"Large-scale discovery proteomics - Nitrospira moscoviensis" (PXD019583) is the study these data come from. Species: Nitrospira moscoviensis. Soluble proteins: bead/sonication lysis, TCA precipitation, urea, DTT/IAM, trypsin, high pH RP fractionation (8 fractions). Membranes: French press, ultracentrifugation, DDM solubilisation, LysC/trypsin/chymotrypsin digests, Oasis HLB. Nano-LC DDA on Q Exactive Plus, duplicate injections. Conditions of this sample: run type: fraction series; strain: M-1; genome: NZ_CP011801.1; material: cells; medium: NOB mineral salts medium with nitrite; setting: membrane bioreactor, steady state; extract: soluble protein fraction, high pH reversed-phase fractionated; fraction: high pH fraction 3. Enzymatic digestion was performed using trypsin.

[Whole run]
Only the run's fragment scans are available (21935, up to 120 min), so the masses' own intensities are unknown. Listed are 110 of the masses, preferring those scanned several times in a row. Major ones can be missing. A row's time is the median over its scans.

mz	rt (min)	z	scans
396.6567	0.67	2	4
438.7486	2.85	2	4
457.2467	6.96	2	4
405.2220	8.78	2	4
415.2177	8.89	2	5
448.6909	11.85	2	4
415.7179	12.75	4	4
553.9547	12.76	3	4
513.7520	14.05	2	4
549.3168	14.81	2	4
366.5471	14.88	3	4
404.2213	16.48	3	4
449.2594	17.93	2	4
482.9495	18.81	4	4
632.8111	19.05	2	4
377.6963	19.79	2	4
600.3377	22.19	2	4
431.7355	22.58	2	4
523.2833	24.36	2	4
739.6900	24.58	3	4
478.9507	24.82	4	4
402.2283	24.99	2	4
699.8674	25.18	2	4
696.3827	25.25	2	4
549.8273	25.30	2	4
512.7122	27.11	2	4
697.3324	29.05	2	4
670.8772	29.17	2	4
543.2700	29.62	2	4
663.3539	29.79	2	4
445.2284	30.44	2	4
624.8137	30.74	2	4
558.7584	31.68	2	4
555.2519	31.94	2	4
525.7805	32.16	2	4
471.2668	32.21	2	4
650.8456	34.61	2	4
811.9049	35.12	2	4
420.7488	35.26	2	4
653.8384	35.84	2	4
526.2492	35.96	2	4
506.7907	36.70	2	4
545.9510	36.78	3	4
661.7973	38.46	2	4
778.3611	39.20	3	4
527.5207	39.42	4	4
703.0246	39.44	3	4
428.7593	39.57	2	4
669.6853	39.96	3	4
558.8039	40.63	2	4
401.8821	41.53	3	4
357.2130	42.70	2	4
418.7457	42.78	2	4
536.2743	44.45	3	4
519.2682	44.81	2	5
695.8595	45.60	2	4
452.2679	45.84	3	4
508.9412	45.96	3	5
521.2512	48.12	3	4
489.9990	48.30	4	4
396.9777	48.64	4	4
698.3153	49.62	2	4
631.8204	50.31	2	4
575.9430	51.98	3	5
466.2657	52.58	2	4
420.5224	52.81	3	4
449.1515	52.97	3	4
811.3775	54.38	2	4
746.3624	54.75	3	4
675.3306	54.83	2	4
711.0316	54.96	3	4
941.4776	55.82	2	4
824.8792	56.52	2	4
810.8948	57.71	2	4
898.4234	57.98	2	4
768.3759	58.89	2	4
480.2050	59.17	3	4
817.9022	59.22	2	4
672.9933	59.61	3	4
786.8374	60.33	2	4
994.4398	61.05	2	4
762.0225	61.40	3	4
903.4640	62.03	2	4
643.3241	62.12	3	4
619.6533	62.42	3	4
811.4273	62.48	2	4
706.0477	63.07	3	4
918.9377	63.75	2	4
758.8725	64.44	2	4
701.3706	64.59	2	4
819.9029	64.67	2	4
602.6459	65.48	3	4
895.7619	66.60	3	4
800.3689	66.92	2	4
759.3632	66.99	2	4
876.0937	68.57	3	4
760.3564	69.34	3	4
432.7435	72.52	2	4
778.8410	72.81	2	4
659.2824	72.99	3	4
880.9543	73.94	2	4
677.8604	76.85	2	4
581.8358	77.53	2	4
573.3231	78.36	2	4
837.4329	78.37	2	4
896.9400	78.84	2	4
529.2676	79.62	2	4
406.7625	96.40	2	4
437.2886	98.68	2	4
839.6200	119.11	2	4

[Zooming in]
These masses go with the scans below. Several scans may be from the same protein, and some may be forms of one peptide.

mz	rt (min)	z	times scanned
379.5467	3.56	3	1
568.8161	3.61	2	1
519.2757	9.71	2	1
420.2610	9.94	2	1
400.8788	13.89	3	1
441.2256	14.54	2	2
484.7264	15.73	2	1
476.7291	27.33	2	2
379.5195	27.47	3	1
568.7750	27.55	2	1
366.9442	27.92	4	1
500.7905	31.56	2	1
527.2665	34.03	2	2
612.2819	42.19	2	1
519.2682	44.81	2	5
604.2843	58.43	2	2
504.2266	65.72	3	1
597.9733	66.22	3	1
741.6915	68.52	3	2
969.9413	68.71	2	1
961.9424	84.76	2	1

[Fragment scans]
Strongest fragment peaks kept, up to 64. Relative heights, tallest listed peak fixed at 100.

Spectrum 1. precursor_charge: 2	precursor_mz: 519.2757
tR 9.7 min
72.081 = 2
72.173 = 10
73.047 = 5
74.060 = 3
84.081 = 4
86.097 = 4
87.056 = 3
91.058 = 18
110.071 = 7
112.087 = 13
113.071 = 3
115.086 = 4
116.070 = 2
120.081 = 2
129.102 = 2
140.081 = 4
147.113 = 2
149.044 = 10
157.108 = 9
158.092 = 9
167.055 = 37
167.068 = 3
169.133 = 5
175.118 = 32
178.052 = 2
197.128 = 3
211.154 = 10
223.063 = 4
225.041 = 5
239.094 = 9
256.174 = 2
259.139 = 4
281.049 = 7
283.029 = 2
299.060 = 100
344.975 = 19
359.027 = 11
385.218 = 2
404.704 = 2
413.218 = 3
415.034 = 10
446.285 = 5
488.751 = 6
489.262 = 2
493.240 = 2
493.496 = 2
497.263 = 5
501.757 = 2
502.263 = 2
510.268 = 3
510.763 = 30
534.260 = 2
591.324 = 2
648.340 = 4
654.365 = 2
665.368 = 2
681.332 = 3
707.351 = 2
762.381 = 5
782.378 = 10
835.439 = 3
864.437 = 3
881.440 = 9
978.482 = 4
Assignment: RVTFSGNTR, probability 99%
Protein: YCII-related domain-containing protein (NITMOv2_0432, A0A0K2G7D6)
Marked peaks: y1 (175.118); precursor-NH3²⁺ (510.763); R-NH3 immonium (112.087); y7 (782.378); y1-H2O (157.108); y8 (881.440); y1-NH3 (158.092); b7 (762.381); b6 (648.340); y2-NH3 (259.139); T immonium (74.060); precursor-H2O²⁺ (510.268); y6 (681.332); N immonium (87.056); b5 (591.324); y5 (534.260); F immonium (120.081); b2 (256.174); V immonium (72.081)

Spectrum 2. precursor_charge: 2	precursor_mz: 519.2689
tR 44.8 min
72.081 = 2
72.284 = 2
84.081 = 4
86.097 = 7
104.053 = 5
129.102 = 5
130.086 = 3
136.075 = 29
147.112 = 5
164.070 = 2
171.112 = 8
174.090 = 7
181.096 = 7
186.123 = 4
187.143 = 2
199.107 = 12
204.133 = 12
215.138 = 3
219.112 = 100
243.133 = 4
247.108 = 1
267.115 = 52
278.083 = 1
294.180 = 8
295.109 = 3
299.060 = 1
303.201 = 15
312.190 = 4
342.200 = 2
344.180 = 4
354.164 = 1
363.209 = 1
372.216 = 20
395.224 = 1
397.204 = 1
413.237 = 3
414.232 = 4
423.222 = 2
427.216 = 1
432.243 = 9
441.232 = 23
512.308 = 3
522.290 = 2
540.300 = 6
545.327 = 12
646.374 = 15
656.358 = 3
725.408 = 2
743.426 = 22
Assignment: YMPTIEVGK, probability 99%
Protein: Rhamnogalacturonan lyase domain-containing protein (NITMOv2_3655, A0A0K2GHF5)
Marked peaks: a2 (267.115); Y immonium (136.075); PTIE internal (441.232); y7 (743.426); y7²⁺ (372.216); y3 (303.201); y6 (646.374); y5 (545.327); PT internal (199.107); y2 (204.133); y4 (432.243); PT-CO internal (171.112); PTI-H2O internal (294.180); PT-H2O internal (181.096); L/I immonium (86.097); PTIEV internal (540.300); y1-H2O (129.102); y1 (147.112); M immonium (104.053); y4-H2O (414.232); PTI internal (312.190); IE internal (243.133); y2-H2O (186.123); TIE internal (344.180); K-NH3 immonium (84.081); b2 (295.109); TI internal (215.138); y1-NH3 (130.086); IEV internal (342.200); TI-CO internal (187.143); y7-H2O (725.408); V immonium (72.081); y7-H2O²⁺ (363.209)

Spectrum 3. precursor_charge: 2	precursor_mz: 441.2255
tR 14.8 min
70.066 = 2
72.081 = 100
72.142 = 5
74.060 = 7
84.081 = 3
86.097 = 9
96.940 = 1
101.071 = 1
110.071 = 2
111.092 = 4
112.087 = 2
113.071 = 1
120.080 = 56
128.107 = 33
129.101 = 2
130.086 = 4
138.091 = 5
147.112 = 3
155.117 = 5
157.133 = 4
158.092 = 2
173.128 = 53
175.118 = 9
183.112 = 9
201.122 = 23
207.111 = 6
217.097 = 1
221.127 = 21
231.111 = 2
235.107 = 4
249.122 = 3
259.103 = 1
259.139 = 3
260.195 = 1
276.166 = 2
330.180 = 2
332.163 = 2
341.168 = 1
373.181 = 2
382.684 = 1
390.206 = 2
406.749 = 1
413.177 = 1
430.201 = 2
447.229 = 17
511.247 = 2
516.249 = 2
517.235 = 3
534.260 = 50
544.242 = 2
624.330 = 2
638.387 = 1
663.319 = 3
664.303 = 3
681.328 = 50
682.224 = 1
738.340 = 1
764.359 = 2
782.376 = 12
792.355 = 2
Compared with scan 1, the neutral mass is about 156.10 Da lighter. Recurring here: scan 1's y1, y5, y6 and y7.
Assignment: VTFSGNTR, probability 99%
Protein: YCII-related domain-containing protein (NITMOv2_0432, A0A0K2G7D6)
Marked peaks: V immonium (72.081); F immonium (120.080); a2 (173.128); y6 (681.328); y5 (534.260); b2 (201.122); TF-CO internal (221.127); y4 (447.229); y7 (782.376); b2-H2O (183.112); y1 (175.118); T immonium (74.060); FS-CO internal (207.111); FS internal (235.107); TF internal (249.122); y2-NH3 (259.139); y6-NH3 (664.303); y6-H2O (663.319); y5-NH3 (517.235); y4-NH3 (430.201); y2 (276.166); TF-H2O internal (231.111); y7-H2O (764.359); b3-H2O (330.180); R-NH3 immonium (112.087); y5-H2O (516.249); y1-NH3 (158.092); y6-H2O²⁺ (332.163); y3 (390.206); y3-NH3 (373.181); y7-H2O²⁺ (382.684); y6²⁺ (341.168); SGN internal (259.103); FS-H2O internal (217.097)

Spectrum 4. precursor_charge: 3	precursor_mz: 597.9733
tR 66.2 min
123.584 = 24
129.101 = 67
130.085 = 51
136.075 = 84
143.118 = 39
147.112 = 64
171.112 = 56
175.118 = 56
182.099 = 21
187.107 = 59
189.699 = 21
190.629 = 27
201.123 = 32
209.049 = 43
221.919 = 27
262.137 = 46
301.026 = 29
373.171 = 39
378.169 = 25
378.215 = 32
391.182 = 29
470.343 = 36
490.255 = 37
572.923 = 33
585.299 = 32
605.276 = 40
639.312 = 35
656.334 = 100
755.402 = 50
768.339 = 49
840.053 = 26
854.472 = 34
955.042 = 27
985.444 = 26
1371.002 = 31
Assignment: DGGLKNAVVAVYDVEDK, probability 99%
Protein: Rhamnogalacturonan lyase domain-containing protein (NITMOv2_3655, A0A0K2GHF5)
Marked peaks: b7 (656.334); Y immonium (136.075); y1-H2O (129.101); y1 (147.112); GL internal (171.112); y1-NH3 (130.085); b8 (755.402); y6 (768.339); y2 (262.137); y5 (605.276); y3-H2O (373.171); GL-CO internal (143.118); y4 (490.255); b7-NH3 (639.312); b9 (854.472); b6 (585.299); y3 (391.182)

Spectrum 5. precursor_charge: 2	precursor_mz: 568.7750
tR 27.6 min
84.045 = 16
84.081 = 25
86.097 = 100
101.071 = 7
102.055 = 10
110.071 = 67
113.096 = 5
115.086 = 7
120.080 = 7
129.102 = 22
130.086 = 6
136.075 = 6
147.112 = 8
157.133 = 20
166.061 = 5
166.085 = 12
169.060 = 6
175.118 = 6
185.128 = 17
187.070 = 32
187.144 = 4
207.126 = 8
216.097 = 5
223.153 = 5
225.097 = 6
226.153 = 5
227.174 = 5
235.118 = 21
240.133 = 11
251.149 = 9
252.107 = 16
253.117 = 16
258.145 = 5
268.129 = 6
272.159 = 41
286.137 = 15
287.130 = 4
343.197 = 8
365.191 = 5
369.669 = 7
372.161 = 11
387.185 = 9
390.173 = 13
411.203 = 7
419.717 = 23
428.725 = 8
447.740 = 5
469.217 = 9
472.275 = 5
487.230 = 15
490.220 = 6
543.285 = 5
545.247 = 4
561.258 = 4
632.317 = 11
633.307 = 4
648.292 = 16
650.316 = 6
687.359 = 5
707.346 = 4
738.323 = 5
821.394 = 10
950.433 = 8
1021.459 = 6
Assignment: EGVLHNPHSF, probability 99%
Protein: Rhamnogalacturonan lyase domain-containing protein (NITMOv2_3655, A0A0K2GHF5)
Marked peaks: L/I immonium (86.097); H immonium (110.071); b2 (187.070); PH internal (235.118); E-H2O immonium (84.045); HN internal (252.107); y2 (253.117); y4 (487.230); b3 (286.137); y3 (390.173); y1 (166.085); y3-H2O (372.161); b6-H2O (632.317); a1 (102.055); LH internal (251.149); y4-H2O (469.217); y6²⁺ (369.669); F immonium (120.080); b2-H2O (169.060); HS internal (225.097); b3-H2O (268.129); b6 (650.316); y6 (738.323); a3 (258.145); LH-CO internal (223.153); b7-H2O²⁺ (365.191); b6-NH3 (633.307)

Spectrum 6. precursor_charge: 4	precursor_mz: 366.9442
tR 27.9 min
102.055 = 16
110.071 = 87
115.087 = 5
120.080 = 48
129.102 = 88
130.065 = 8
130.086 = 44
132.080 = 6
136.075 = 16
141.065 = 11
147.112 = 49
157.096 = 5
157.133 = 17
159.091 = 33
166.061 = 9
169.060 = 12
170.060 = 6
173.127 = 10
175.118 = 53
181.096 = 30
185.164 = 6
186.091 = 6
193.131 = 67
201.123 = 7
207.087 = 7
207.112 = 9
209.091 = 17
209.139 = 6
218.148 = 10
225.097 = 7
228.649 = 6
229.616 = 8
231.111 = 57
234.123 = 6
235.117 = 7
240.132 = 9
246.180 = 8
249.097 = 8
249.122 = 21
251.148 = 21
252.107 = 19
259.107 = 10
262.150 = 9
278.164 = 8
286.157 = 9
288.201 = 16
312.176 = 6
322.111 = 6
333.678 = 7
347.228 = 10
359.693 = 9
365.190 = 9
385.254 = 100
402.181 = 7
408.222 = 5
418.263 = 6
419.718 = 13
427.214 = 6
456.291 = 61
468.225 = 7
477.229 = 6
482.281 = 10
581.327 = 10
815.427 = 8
Assignment: EGVLHNPHSFTVK, probability 99%
Protein: Rhamnogalacturonan lyase domain-containing protein (NITMOv2_3655, A0A0K2GHF5)
Marked peaks: y1-H2O (129.102); H immonium (110.071); y1 (147.112); F immonium (120.080); y1-NH3 (130.086); a1 (102.055); b2-H2O (169.060); y3 (347.228); y5 (581.327); y6³⁺ (240.132); b7-H2O²⁺ (365.190); y6²⁺ (359.693); y2 (246.180); b9-H2O²⁺ (477.229); y7²⁺ (408.222)

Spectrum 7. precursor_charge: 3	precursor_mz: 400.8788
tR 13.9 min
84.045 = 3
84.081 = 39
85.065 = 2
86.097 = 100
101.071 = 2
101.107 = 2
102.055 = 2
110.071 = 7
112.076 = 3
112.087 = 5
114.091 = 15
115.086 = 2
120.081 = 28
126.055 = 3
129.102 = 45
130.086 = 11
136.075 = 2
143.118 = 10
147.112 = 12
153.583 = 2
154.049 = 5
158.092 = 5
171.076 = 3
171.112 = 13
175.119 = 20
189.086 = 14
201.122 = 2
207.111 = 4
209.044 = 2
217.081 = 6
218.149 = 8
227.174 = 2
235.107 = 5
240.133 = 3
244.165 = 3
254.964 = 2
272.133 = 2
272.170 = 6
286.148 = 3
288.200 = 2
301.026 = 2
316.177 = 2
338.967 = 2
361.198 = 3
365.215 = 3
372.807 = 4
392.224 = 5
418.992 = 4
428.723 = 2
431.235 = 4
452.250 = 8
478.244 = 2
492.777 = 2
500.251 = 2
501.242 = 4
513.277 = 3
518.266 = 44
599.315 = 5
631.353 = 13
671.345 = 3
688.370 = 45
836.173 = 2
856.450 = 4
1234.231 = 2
Assignment: SEKKEFSFAK, probability 99%
Protein: Rhamnogalacturonan lyase domain-containing protein (NITMOv2_3655, A0A0K2GHF5)
Marked peaks: y1-H2O (129.102); K-NH3 immonium (84.081); F immonium (120.081); a2 (189.086); y1 (147.112); y1-NH3 (130.086); y2 (218.149); y4 (452.250); b2 (217.081); y5 (599.315); y7 (856.450); E-H2O immonium (84.045); y3 (365.215); E immonium (102.055); y8²⁺ (492.777); y2-NH3 (201.122); K immonium (101.107)

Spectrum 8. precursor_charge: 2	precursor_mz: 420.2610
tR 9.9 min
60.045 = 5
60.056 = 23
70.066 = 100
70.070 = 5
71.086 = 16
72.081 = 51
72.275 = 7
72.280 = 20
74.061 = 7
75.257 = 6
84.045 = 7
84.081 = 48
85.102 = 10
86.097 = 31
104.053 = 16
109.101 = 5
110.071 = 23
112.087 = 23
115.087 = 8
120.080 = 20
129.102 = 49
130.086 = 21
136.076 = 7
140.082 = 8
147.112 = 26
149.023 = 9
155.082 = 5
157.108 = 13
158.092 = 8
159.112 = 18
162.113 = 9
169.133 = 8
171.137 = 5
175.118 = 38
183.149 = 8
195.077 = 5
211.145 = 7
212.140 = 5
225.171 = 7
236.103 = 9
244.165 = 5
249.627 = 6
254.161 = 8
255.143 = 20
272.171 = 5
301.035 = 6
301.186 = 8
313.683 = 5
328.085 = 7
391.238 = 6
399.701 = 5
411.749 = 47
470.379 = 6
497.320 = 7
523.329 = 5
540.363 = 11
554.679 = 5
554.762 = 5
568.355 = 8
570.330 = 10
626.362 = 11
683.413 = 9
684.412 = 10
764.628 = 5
Assignment: RLVQAPR, probability 90% or RLANLPR, probability 5%
More than one sequence is compatible with the scan.
Protein: Plasmid stabilization system (NITMOv2_1312, A0A0K2G9X1)
Marked peaks (top candidate): P immonium (70.066); V immonium (72.081); precursor-NH3²⁺ (411.749); y1 (175.118); L/I immonium (86.097); R-NH3 immonium (112.087); y2-NH3 (255.143); y1-H2O (157.108); a5 (540.363); y5 (570.330); y6 (683.413); b5 (568.355); y2-H2O (254.161); y1-NH3 (158.092); b4 (497.320); Q-NH3 immonium (84.045); y2 (272.171)

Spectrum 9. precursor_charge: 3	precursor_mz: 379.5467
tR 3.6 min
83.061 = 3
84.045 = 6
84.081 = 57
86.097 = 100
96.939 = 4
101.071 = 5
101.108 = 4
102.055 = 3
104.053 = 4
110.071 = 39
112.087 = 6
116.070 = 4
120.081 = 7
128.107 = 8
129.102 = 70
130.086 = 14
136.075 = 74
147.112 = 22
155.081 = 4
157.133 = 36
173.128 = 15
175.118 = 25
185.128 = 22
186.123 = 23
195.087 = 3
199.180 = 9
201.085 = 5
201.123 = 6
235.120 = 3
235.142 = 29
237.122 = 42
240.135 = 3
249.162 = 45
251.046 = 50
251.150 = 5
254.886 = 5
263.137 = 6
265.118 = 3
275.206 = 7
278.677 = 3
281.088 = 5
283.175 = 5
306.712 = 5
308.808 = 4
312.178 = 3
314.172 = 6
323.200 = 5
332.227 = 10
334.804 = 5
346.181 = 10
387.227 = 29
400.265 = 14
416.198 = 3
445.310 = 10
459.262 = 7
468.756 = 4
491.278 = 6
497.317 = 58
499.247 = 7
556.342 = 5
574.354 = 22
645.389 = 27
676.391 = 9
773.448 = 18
Assignment: VTYPGKSEKK, probability 99%
Protein: Rhamnogalacturonan lyase domain-containing protein (NITMOv2_3655, A0A0K2GHF5)
Marked peaks: Y immonium (136.075); y1-H2O (129.102); K-NH3 immonium (84.081); y7²⁺ (387.227); y1 (147.112); y7 (773.448); a2 (173.128); y1-NH3 (130.086); y6 (676.391); PGKSE internal (499.247); y2 (275.206); E-H2O immonium (84.045); b2 (201.123); y4 (491.278); PGK internal (283.175); K immonium (101.108); y8²⁺ (468.756); E immonium (102.055)

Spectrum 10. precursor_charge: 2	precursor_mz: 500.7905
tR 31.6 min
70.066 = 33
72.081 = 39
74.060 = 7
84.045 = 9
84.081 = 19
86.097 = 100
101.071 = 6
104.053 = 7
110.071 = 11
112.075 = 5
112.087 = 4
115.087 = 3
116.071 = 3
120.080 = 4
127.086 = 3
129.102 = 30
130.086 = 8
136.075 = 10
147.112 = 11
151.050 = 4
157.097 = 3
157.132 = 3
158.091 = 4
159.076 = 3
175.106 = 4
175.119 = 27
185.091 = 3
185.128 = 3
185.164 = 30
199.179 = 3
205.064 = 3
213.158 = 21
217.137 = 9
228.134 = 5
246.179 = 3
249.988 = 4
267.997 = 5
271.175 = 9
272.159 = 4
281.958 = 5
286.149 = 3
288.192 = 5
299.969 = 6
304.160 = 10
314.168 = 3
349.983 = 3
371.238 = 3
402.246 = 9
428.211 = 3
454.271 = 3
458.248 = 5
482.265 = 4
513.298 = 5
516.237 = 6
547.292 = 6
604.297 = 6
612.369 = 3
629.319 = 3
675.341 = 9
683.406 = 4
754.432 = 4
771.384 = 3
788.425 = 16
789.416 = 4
Assignment: VLLASDVQR, probability 99%
Protein: Putative Amidase enhancer protein LytB (NITMOv2_0864, A0A0K2G8W1)
Marked peaks: L/I immonium (86.097); V immonium (72.081); a2 (185.164); y1 (175.119); b2 (213.158); y7 (788.425); y6 (675.341); y3 (402.246); Q-NH3 immonium (84.045); Q immonium (101.071); VQ internal (228.134); R-NH3 immonium (112.087); y1-NH3 (158.091); LAS internal (272.159); LA internal (185.128); y2-NH3 (286.149); LA-CO internal (157.132); AS internal (159.076)

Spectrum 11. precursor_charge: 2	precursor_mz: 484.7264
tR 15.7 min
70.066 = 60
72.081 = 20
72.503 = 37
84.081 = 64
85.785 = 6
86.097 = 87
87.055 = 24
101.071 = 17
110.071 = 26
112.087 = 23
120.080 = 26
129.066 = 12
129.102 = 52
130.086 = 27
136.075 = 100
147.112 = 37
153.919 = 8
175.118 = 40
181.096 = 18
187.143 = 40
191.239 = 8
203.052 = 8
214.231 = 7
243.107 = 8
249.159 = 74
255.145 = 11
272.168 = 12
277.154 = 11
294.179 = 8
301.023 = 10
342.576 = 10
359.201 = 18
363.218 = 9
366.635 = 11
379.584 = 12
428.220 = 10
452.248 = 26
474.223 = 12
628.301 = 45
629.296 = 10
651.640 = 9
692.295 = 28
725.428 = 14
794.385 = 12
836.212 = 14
Assignment: YIAM(ox)DSPR, probability 99%
Protein: Plasmid stabilization system (NITMOv2_1312, A0A0K2G9X1)
Marked peaks: Y immonium (136.075); L/I immonium (86.097); a2 (249.159); P immonium (70.066); y6-CH4SO (628.301); y1 (175.118); y6 (692.295); R-NH3 immonium (112.087); y3 (359.201); y2 (272.168); y4 (474.223); b2 (277.154); y2-NH3 (255.145)

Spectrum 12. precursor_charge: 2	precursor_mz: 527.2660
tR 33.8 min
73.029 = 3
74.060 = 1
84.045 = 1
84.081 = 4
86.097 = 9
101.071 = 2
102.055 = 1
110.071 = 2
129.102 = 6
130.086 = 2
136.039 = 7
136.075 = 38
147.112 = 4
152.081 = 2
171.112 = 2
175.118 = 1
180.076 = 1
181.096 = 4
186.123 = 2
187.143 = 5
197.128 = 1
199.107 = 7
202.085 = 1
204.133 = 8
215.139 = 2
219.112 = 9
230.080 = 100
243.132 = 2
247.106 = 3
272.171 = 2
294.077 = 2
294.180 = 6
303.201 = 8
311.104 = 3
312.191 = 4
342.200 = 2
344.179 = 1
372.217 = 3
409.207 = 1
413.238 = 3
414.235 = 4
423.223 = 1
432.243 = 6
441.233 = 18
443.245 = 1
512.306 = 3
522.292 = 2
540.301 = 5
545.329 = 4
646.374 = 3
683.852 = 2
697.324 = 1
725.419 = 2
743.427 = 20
Relative to scan 2, this peptide measures about 15.99 Da heavier. The peaks in common include scan 2's y1, y2, y3, y4, y5, y6, y7 and y7²⁺. Shifted by that mass: that scan's b2 to 311.104.
Assignment: YM(ox)PTIEVGK, probability 99%
Protein: Rhamnogalacturonan lyase domain-containing protein (NITMOv2_3655, A0A0K2GHF5)
Marked peaks: Y immonium (136.075); y7 (743.427); PTIE internal (441.233); L/I immonium (86.097); y3 (303.201); y2 (204.133); y4 (432.243); PTI-H2O internal (294.180); y1-H2O (129.102); PTIEV internal (540.301); y4-H2O (414.235); K-NH3 immonium (84.081); y1 (147.112); y5 (545.329); PTI internal (312.191); y6 (646.374); b2 (311.104); y7²⁺ (372.217); b2-CH4SO (247.106); y1-NH3 (130.086); IEV internal (342.200); y7-H2O (725.419); y2-H2O (186.123); E-H2O immonium (84.045); TIE internal (344.179); E immonium (102.055); T immonium (74.060); TIEV internal (443.245)

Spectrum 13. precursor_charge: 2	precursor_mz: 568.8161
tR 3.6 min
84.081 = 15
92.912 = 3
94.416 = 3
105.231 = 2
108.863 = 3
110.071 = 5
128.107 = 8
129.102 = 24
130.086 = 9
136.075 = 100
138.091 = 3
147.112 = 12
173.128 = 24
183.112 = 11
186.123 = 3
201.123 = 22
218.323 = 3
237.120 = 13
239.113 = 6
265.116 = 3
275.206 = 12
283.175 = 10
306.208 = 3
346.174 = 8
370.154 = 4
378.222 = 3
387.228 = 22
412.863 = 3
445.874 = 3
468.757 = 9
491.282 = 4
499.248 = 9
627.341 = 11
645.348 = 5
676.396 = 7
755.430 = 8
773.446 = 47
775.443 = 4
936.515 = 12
Same neutral mass as scan 9, at another charge and at about the same time. Shared peaks include that scan's b2, y1, y2, y4, y6, y7, y7²⁺ and y8²⁺.
Assignment: VTYPGKSEKK, probability 99%
Protein: Rhamnogalacturonan lyase domain-containing protein (NITMOv2_3655, A0A0K2GHF5)
Marked peaks: Y immonium (136.075); y7 (773.446); a2 (173.128); y1-H2O (129.102); b2 (201.123); y7²⁺ (387.228); K-NH3 immonium (84.081); TY-CO internal (237.120); y8 (936.515); y1 (147.112); y2 (275.206); b2-H2O (183.112); PGKSEK internal (627.341); PGK internal (283.175); PGKSE internal (499.248); y8²⁺ (468.757); y1-NH3 (130.086); y7-H2O (755.430); b3-H2O (346.174); y6 (676.396); y4 (491.282); y7-H2O²⁺ (378.222); GK internal (186.123); TY internal (265.116)

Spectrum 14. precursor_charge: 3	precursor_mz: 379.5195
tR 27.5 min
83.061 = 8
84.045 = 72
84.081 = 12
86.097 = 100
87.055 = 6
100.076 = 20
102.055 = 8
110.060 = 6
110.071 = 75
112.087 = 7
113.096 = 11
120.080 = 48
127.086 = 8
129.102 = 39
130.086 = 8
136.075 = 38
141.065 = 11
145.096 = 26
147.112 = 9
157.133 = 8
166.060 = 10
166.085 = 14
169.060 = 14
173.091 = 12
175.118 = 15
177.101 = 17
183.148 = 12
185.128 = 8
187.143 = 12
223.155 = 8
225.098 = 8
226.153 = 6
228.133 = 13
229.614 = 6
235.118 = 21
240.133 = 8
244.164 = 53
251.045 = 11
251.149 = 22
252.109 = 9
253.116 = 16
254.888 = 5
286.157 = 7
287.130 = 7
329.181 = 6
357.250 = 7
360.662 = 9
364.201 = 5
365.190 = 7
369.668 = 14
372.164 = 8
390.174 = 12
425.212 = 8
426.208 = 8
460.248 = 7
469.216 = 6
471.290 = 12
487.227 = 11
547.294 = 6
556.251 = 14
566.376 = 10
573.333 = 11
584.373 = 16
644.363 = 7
Same neutral mass as scan 5, in a different charge state and at about the same time. Recurring here: that scan's y1, y2, y3, y4 and y6²⁺.
Assignment: EGVLHNPHSF, probability 95%
Protein: Rhamnogalacturonan lyase domain-containing protein (NITMOv2_3655, A0A0K2GHF5)
Marked peaks: L/I immonium (86.097); H immonium (110.071); E-H2O immonium (84.045); F immonium (120.080); y2 (253.116); b2-H2O (169.060); y1 (166.085); y6²⁺ (369.668); y3 (390.174); y4 (487.227); y6-H2O²⁺ (360.662); y7²⁺ (426.208); a1 (102.055); y3-H2O (372.164); LHN internal (365.190); N immonium (87.055); y4-H2O (469.216)

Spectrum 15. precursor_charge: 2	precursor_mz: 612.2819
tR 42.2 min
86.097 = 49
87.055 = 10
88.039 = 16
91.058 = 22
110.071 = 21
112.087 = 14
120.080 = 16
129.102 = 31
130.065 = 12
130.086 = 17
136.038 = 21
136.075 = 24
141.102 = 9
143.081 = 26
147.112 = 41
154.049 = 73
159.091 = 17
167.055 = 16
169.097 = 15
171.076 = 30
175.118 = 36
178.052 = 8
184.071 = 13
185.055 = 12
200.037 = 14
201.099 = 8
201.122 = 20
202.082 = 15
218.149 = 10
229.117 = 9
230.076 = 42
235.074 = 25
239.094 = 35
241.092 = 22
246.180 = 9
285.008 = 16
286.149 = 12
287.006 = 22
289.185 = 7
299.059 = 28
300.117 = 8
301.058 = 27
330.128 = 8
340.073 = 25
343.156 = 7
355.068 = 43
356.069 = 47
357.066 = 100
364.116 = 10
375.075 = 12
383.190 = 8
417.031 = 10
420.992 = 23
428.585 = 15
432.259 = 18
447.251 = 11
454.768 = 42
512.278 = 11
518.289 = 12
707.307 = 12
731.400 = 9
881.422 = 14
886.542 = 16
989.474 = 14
Assignment: SM(ox)EEAVEWVK, probability 90%
Protein: YCII-related domain-containing protein (NITMOv2_0432, A0A0K2G7D6)
Marked peaks: y1 (147.112); y1-H2O (129.102); b2-CH4SO (171.076); b2 (235.074); y3 (432.259); W immonium (159.091); y1-NH3 (130.086); b3 (364.116); y2 (246.180); y6 (731.400); b3-CH4SO (300.117)

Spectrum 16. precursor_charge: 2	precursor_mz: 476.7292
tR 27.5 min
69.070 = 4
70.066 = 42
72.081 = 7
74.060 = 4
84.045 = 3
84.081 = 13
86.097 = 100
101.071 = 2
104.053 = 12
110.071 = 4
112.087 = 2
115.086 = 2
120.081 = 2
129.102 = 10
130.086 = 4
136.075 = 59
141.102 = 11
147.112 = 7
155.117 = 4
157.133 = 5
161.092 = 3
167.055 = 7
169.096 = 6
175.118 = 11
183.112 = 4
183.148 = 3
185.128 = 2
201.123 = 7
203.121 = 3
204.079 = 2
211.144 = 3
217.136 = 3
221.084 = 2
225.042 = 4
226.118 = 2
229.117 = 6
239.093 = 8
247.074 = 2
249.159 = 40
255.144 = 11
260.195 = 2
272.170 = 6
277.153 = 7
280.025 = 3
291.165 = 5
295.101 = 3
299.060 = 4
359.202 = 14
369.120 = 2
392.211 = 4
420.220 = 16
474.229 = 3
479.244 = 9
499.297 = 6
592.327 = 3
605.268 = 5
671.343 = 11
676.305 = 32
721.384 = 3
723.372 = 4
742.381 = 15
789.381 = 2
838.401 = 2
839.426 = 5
Compared with scan 11, the neutral mass is about 15.99 Da lighter. Recurring here: scan 11's b2, y1, y2, y3 and y4. Shifted by that mass: that scan's y6 to 676.305.
Assignment: YIAMDSPR, probability 99%
Protein: Plasmid stabilization system (NITMOv2_1312, A0A0K2G9X1)
Marked peaks: L/I immonium (86.097); Y immonium (136.075); P immonium (70.066); a2 (249.159); y6 (676.305); y3 (359.202); M immonium (104.053); y2-NH3 (255.144); y1 (175.118); b2 (277.153); y2 (272.170); y5 (605.268); IA-CO internal (157.133); y4 (474.229); R-NH3 immonium (112.087); y7 (789.381); MD internal (247.074); IA internal (185.128)

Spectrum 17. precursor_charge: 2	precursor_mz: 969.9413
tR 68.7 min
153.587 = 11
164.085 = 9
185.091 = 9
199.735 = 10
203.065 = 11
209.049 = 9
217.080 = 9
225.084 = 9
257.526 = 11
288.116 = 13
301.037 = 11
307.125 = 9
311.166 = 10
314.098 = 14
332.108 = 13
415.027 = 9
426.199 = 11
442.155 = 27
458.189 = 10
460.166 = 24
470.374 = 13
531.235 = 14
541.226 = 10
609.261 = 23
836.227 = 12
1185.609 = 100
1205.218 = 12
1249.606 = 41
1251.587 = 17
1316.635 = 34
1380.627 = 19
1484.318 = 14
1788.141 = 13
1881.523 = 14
Assignment: DSEAGVMPSETLLTEM(ox)GR, probability 90%
Protein: YCII-related domain-containing protein (NITMOv2_0432, A0A0K2G7D6)
Marked peaks: y11-CH4SO (1185.609); y11 (1249.606); b5-H2O (442.155); b5 (460.166); y5 (609.261); b3-H2O (314.098); SEA internal (288.116); b3 (332.108); b2 (203.065); b6-H2O (541.226)

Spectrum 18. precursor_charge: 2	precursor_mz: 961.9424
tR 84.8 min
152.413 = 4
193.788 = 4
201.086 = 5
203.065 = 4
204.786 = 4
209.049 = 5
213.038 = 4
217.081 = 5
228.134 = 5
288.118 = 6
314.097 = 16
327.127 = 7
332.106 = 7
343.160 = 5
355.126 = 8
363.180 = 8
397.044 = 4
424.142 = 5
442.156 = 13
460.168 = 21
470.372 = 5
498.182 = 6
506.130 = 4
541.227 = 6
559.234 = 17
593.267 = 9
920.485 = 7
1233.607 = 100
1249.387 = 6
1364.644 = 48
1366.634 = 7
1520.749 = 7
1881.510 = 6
Relative to scan 17, this peptide measures about 16.00 Da lighter. The peaks in common include that scan's b2, b3 and b5. Moved by the same mass: scan 17's y5 to 593.267, y11 to 1233.607.
Assignment: DSEAGVMPSETLLTEMGR, probability 99%
Protein: YCII-related domain-containing protein (NITMOv2_0432, A0A0K2G7D6)
Marked peaks: y11 (1233.607); y12 (1364.644); b5 (460.168); b6 (559.234); b3-H2O (314.097); b5-H2O (442.156); y5 (593.267); y3 (363.180); b3 (332.106); y14 (1520.749); y8 (920.485); b6-H2O (541.227); SEA internal (288.118); SE internal (217.081); AGV internal (228.134); EA internal (201.086); b2 (203.065)

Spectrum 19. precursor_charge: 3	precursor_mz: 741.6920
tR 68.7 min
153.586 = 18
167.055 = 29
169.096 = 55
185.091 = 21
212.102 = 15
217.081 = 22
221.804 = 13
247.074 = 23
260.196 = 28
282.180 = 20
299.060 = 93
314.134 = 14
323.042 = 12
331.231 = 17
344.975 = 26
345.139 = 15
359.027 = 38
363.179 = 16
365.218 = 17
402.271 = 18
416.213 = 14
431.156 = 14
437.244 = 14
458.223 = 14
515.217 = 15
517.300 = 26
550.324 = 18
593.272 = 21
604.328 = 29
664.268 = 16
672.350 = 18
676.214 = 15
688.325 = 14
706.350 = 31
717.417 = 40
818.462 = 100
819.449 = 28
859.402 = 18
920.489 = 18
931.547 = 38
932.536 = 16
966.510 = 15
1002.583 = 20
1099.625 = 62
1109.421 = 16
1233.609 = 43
Relative to scan 18, this peptide measures about 300.18 Da heavier. The peaks in common include scan 18's y3, y5, y8 and y11. Moved by the same mass: that scan's b6 to 859.402 (b9 here).
Assignment: ATKDSEAGVMPSETLLTEMGR, probability 90%
Protein: YCII-related domain-containing protein (NITMOv2_0432, A0A0K2G7D6)
Marked peaks: y11 (1233.609); y6 (706.350); y7 (819.449); y5 (593.272); y8 (920.489); b9 (859.402); y3 (363.179); b4 (416.213)

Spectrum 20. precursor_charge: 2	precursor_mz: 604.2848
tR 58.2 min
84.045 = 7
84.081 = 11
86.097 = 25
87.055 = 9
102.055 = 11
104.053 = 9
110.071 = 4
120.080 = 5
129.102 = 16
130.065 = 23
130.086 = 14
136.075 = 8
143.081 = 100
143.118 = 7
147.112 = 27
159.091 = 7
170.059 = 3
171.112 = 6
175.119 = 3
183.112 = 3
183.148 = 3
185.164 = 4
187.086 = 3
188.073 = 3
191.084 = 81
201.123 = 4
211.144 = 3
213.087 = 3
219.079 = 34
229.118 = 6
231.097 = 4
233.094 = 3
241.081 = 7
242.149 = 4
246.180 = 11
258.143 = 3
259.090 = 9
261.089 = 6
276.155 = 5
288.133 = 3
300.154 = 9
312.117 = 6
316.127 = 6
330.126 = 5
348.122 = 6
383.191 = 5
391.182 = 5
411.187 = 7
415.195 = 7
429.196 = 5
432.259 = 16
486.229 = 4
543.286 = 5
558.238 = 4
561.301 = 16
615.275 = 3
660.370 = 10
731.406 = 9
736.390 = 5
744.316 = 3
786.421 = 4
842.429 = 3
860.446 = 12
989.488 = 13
Relative to scan 15, this peptide measures about 15.99 Da lighter. Shared peaks include that scan's y1, y2, y3 and y6. Shifted by that mass: that scan's b2 to 219.079, b3 to 348.122.
Assignment: SMEEAVEWVK, probability 99%
Protein: YCII-related domain-containing protein (NITMOv2_0432, A0A0K2G7D6)
Marked peaks: a2 (191.084); b2 (219.079); y1 (147.112); y3 (432.259); y4 (561.301); y1-H2O (129.102); y1-NH3 (130.086); y8 (989.488); y7 (860.446); E immonium (102.055); K-NH3 immonium (84.081); y2 (246.180); y5 (660.370); y6 (731.406); M immonium (104.053); EE internal (259.090); EAV internal (300.154); W immonium (159.091); E-H2O immonium (84.045); EE-H2O internal (241.081); VEW internal (415.195); AV-CO internal (143.118); EW internal (316.127); EEA-H2O internal (312.117); ME internal (261.089); b3 (348.122); AV internal (171.112); VE internal (229.118); EEAV internal (429.196); EEA internal (330.126); y4-H2O (543.286); VE-CO internal (201.123); AVEW internal (486.229); EE-CO internal (231.097); ME-CO internal (233.094); EW-CO internal (288.133); y7-H2O (842.429)

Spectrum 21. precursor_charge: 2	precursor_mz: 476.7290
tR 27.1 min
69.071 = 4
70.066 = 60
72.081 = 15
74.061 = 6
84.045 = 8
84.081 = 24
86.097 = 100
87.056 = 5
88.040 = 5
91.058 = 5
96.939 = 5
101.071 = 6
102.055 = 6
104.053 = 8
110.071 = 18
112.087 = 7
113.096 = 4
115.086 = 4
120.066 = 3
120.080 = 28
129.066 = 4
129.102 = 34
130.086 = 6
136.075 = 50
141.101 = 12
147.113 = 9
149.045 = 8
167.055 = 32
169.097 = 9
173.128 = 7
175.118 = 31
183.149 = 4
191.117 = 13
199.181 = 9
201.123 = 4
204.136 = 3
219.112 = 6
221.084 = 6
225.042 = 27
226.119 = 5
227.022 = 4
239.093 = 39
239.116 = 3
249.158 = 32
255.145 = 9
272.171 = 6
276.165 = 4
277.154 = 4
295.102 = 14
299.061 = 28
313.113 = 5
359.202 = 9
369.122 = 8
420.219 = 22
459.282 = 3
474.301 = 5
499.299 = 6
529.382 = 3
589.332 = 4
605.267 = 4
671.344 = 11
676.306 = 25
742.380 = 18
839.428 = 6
Same precursor as scan 16 and at about the same time. Recurring here: that scan's b2, y1, y2, y3, y5 and y6.
Assignment: YIAMDSPR, probability 98%
Protein: Plasmid stabilization system (NITMOv2_1312, A0A0K2G9X1)
Marked peaks: L/I immonium (86.097); P immonium (70.066); Y immonium (136.075); a2 (249.158); y1 (175.118); y6 (676.306); y3 (359.202); y2-NH3 (255.145); M immonium (104.053); R-NH3 immonium (112.087); y2 (272.171); D immonium (88.040); b2 (277.154); y5 (605.267)
Likely also present: IPAGDNLPR (2+), giving y4 (499.299); y6 (671.344); y7 (742.380); y8 (839.428)

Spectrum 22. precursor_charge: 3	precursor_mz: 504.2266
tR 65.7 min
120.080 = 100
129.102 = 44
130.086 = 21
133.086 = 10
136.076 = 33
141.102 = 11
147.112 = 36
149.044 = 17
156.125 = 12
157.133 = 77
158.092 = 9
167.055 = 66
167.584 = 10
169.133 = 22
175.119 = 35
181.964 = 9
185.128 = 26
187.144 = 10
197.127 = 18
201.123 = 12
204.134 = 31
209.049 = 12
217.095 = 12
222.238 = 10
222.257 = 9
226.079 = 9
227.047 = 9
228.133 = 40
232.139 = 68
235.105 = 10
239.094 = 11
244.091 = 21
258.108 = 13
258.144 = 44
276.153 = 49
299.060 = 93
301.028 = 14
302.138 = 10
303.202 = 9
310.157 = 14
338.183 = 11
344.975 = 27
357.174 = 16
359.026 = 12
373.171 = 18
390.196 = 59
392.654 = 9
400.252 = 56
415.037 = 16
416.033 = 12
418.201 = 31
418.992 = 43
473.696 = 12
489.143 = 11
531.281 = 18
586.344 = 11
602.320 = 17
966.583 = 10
Assignment: no reliable match

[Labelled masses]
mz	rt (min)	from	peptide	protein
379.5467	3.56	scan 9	VTYPGKSEKK	Rhamnogalacturonan lyase domain-containing protein (A0A0K2GHF5)
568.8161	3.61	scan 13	VTYPGKSEKK	Rhamnogalacturonan lyase domain-containing protein (A0A0K2GHF5)
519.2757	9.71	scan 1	RVTFSGNTR	YCII-related domain-containing protein (A0A0K2G7D6)
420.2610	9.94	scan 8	RLVQAPR	Plasmid stabilization system (A0A0K2G9X1)
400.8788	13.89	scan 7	SEKKEFSFAK	Rhamnogalacturonan lyase domain-containing protein (A0A0K2GHF5)
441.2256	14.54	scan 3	VTFSGNTR	YCII-related domain-containing protein (A0A0K2G7D6)
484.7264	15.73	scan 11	YIAM(ox)DSPR	Plasmid stabilization system (A0A0K2G9X1)
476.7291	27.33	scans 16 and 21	YIAMDSPR	Plasmid stabilization system (A0A0K2G9X1)
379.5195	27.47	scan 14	EGVLHNPHSF	Rhamnogalacturonan lyase domain-containing protein (A0A0K2GHF5)
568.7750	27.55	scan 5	EGVLHNPHSF	Rhamnogalacturonan lyase domain-containing protein (A0A0K2GHF5)
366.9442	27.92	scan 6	EGVLHNPHSFTVK	Rhamnogalacturonan lyase domain-containing protein (A0A0K2GHF5)
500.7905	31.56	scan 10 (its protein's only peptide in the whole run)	VLLASDVQR	Putative Amidase enhancer protein LytB (A0A0K2G8W1) (rests on one peptide)
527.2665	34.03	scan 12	YM(ox)PTIEVGK	Rhamnogalacturonan lyase domain-containing protein (A0A0K2GHF5)
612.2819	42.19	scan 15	SM(ox)EEAVEWVK	YCII-related domain-containing protein (A0A0K2G7D6)
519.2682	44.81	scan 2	YMPTIEVGK	Rhamnogalacturonan lyase domain-containing protein (A0A0K2GHF5)
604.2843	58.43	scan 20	SMEEAVEWVK	YCII-related domain-containing protein (A0A0K2G7D6)
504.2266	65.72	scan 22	no label	-
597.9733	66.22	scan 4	DGGLKNAVVAVYDVEDK	Rhamnogalacturonan lyase domain-containing protein (A0A0K2GHF5)
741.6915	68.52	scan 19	ATKDSEAGVMPSETLLTEMGR	YCII-related domain-containing protein (A0A0K2G7D6)
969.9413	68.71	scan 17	DSEAGVMPSETLLTEM(ox)GR	YCII-related domain-containing protein (A0A0K2G7D6)
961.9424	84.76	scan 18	DSEAGVMPSETLLTEMGR	YCII-related domain-containing protein (A0A0K2G7D6)

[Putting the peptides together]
- Scans 1, 3, 15, 17, 18, 19 and 20: 5 peptides of YCII-related domain-containing protein (NITMOv2_0432, A0A0K2G7D6). These scans cover residues 9-29, 54-62 and 86-95 of its 143 residues.
- Scans 2, 4, 5, 6, 7, 9, 12, 13 and 14: 6 peptides of Rhamnogalacturonan lyase domain-containing protein (NITMOv2_3655, A0A0K2GHF5). These scans cover residues 34-49, 71-96 and 143-155 of its 265 residues.
- Scans 8, 11, 16 and 21: 2 peptides of Plasmid stabilization system (NITMOv2_1312, A0A0K2G9X1). These scans cover residues 20-27 and 35-41 of its 105 residues.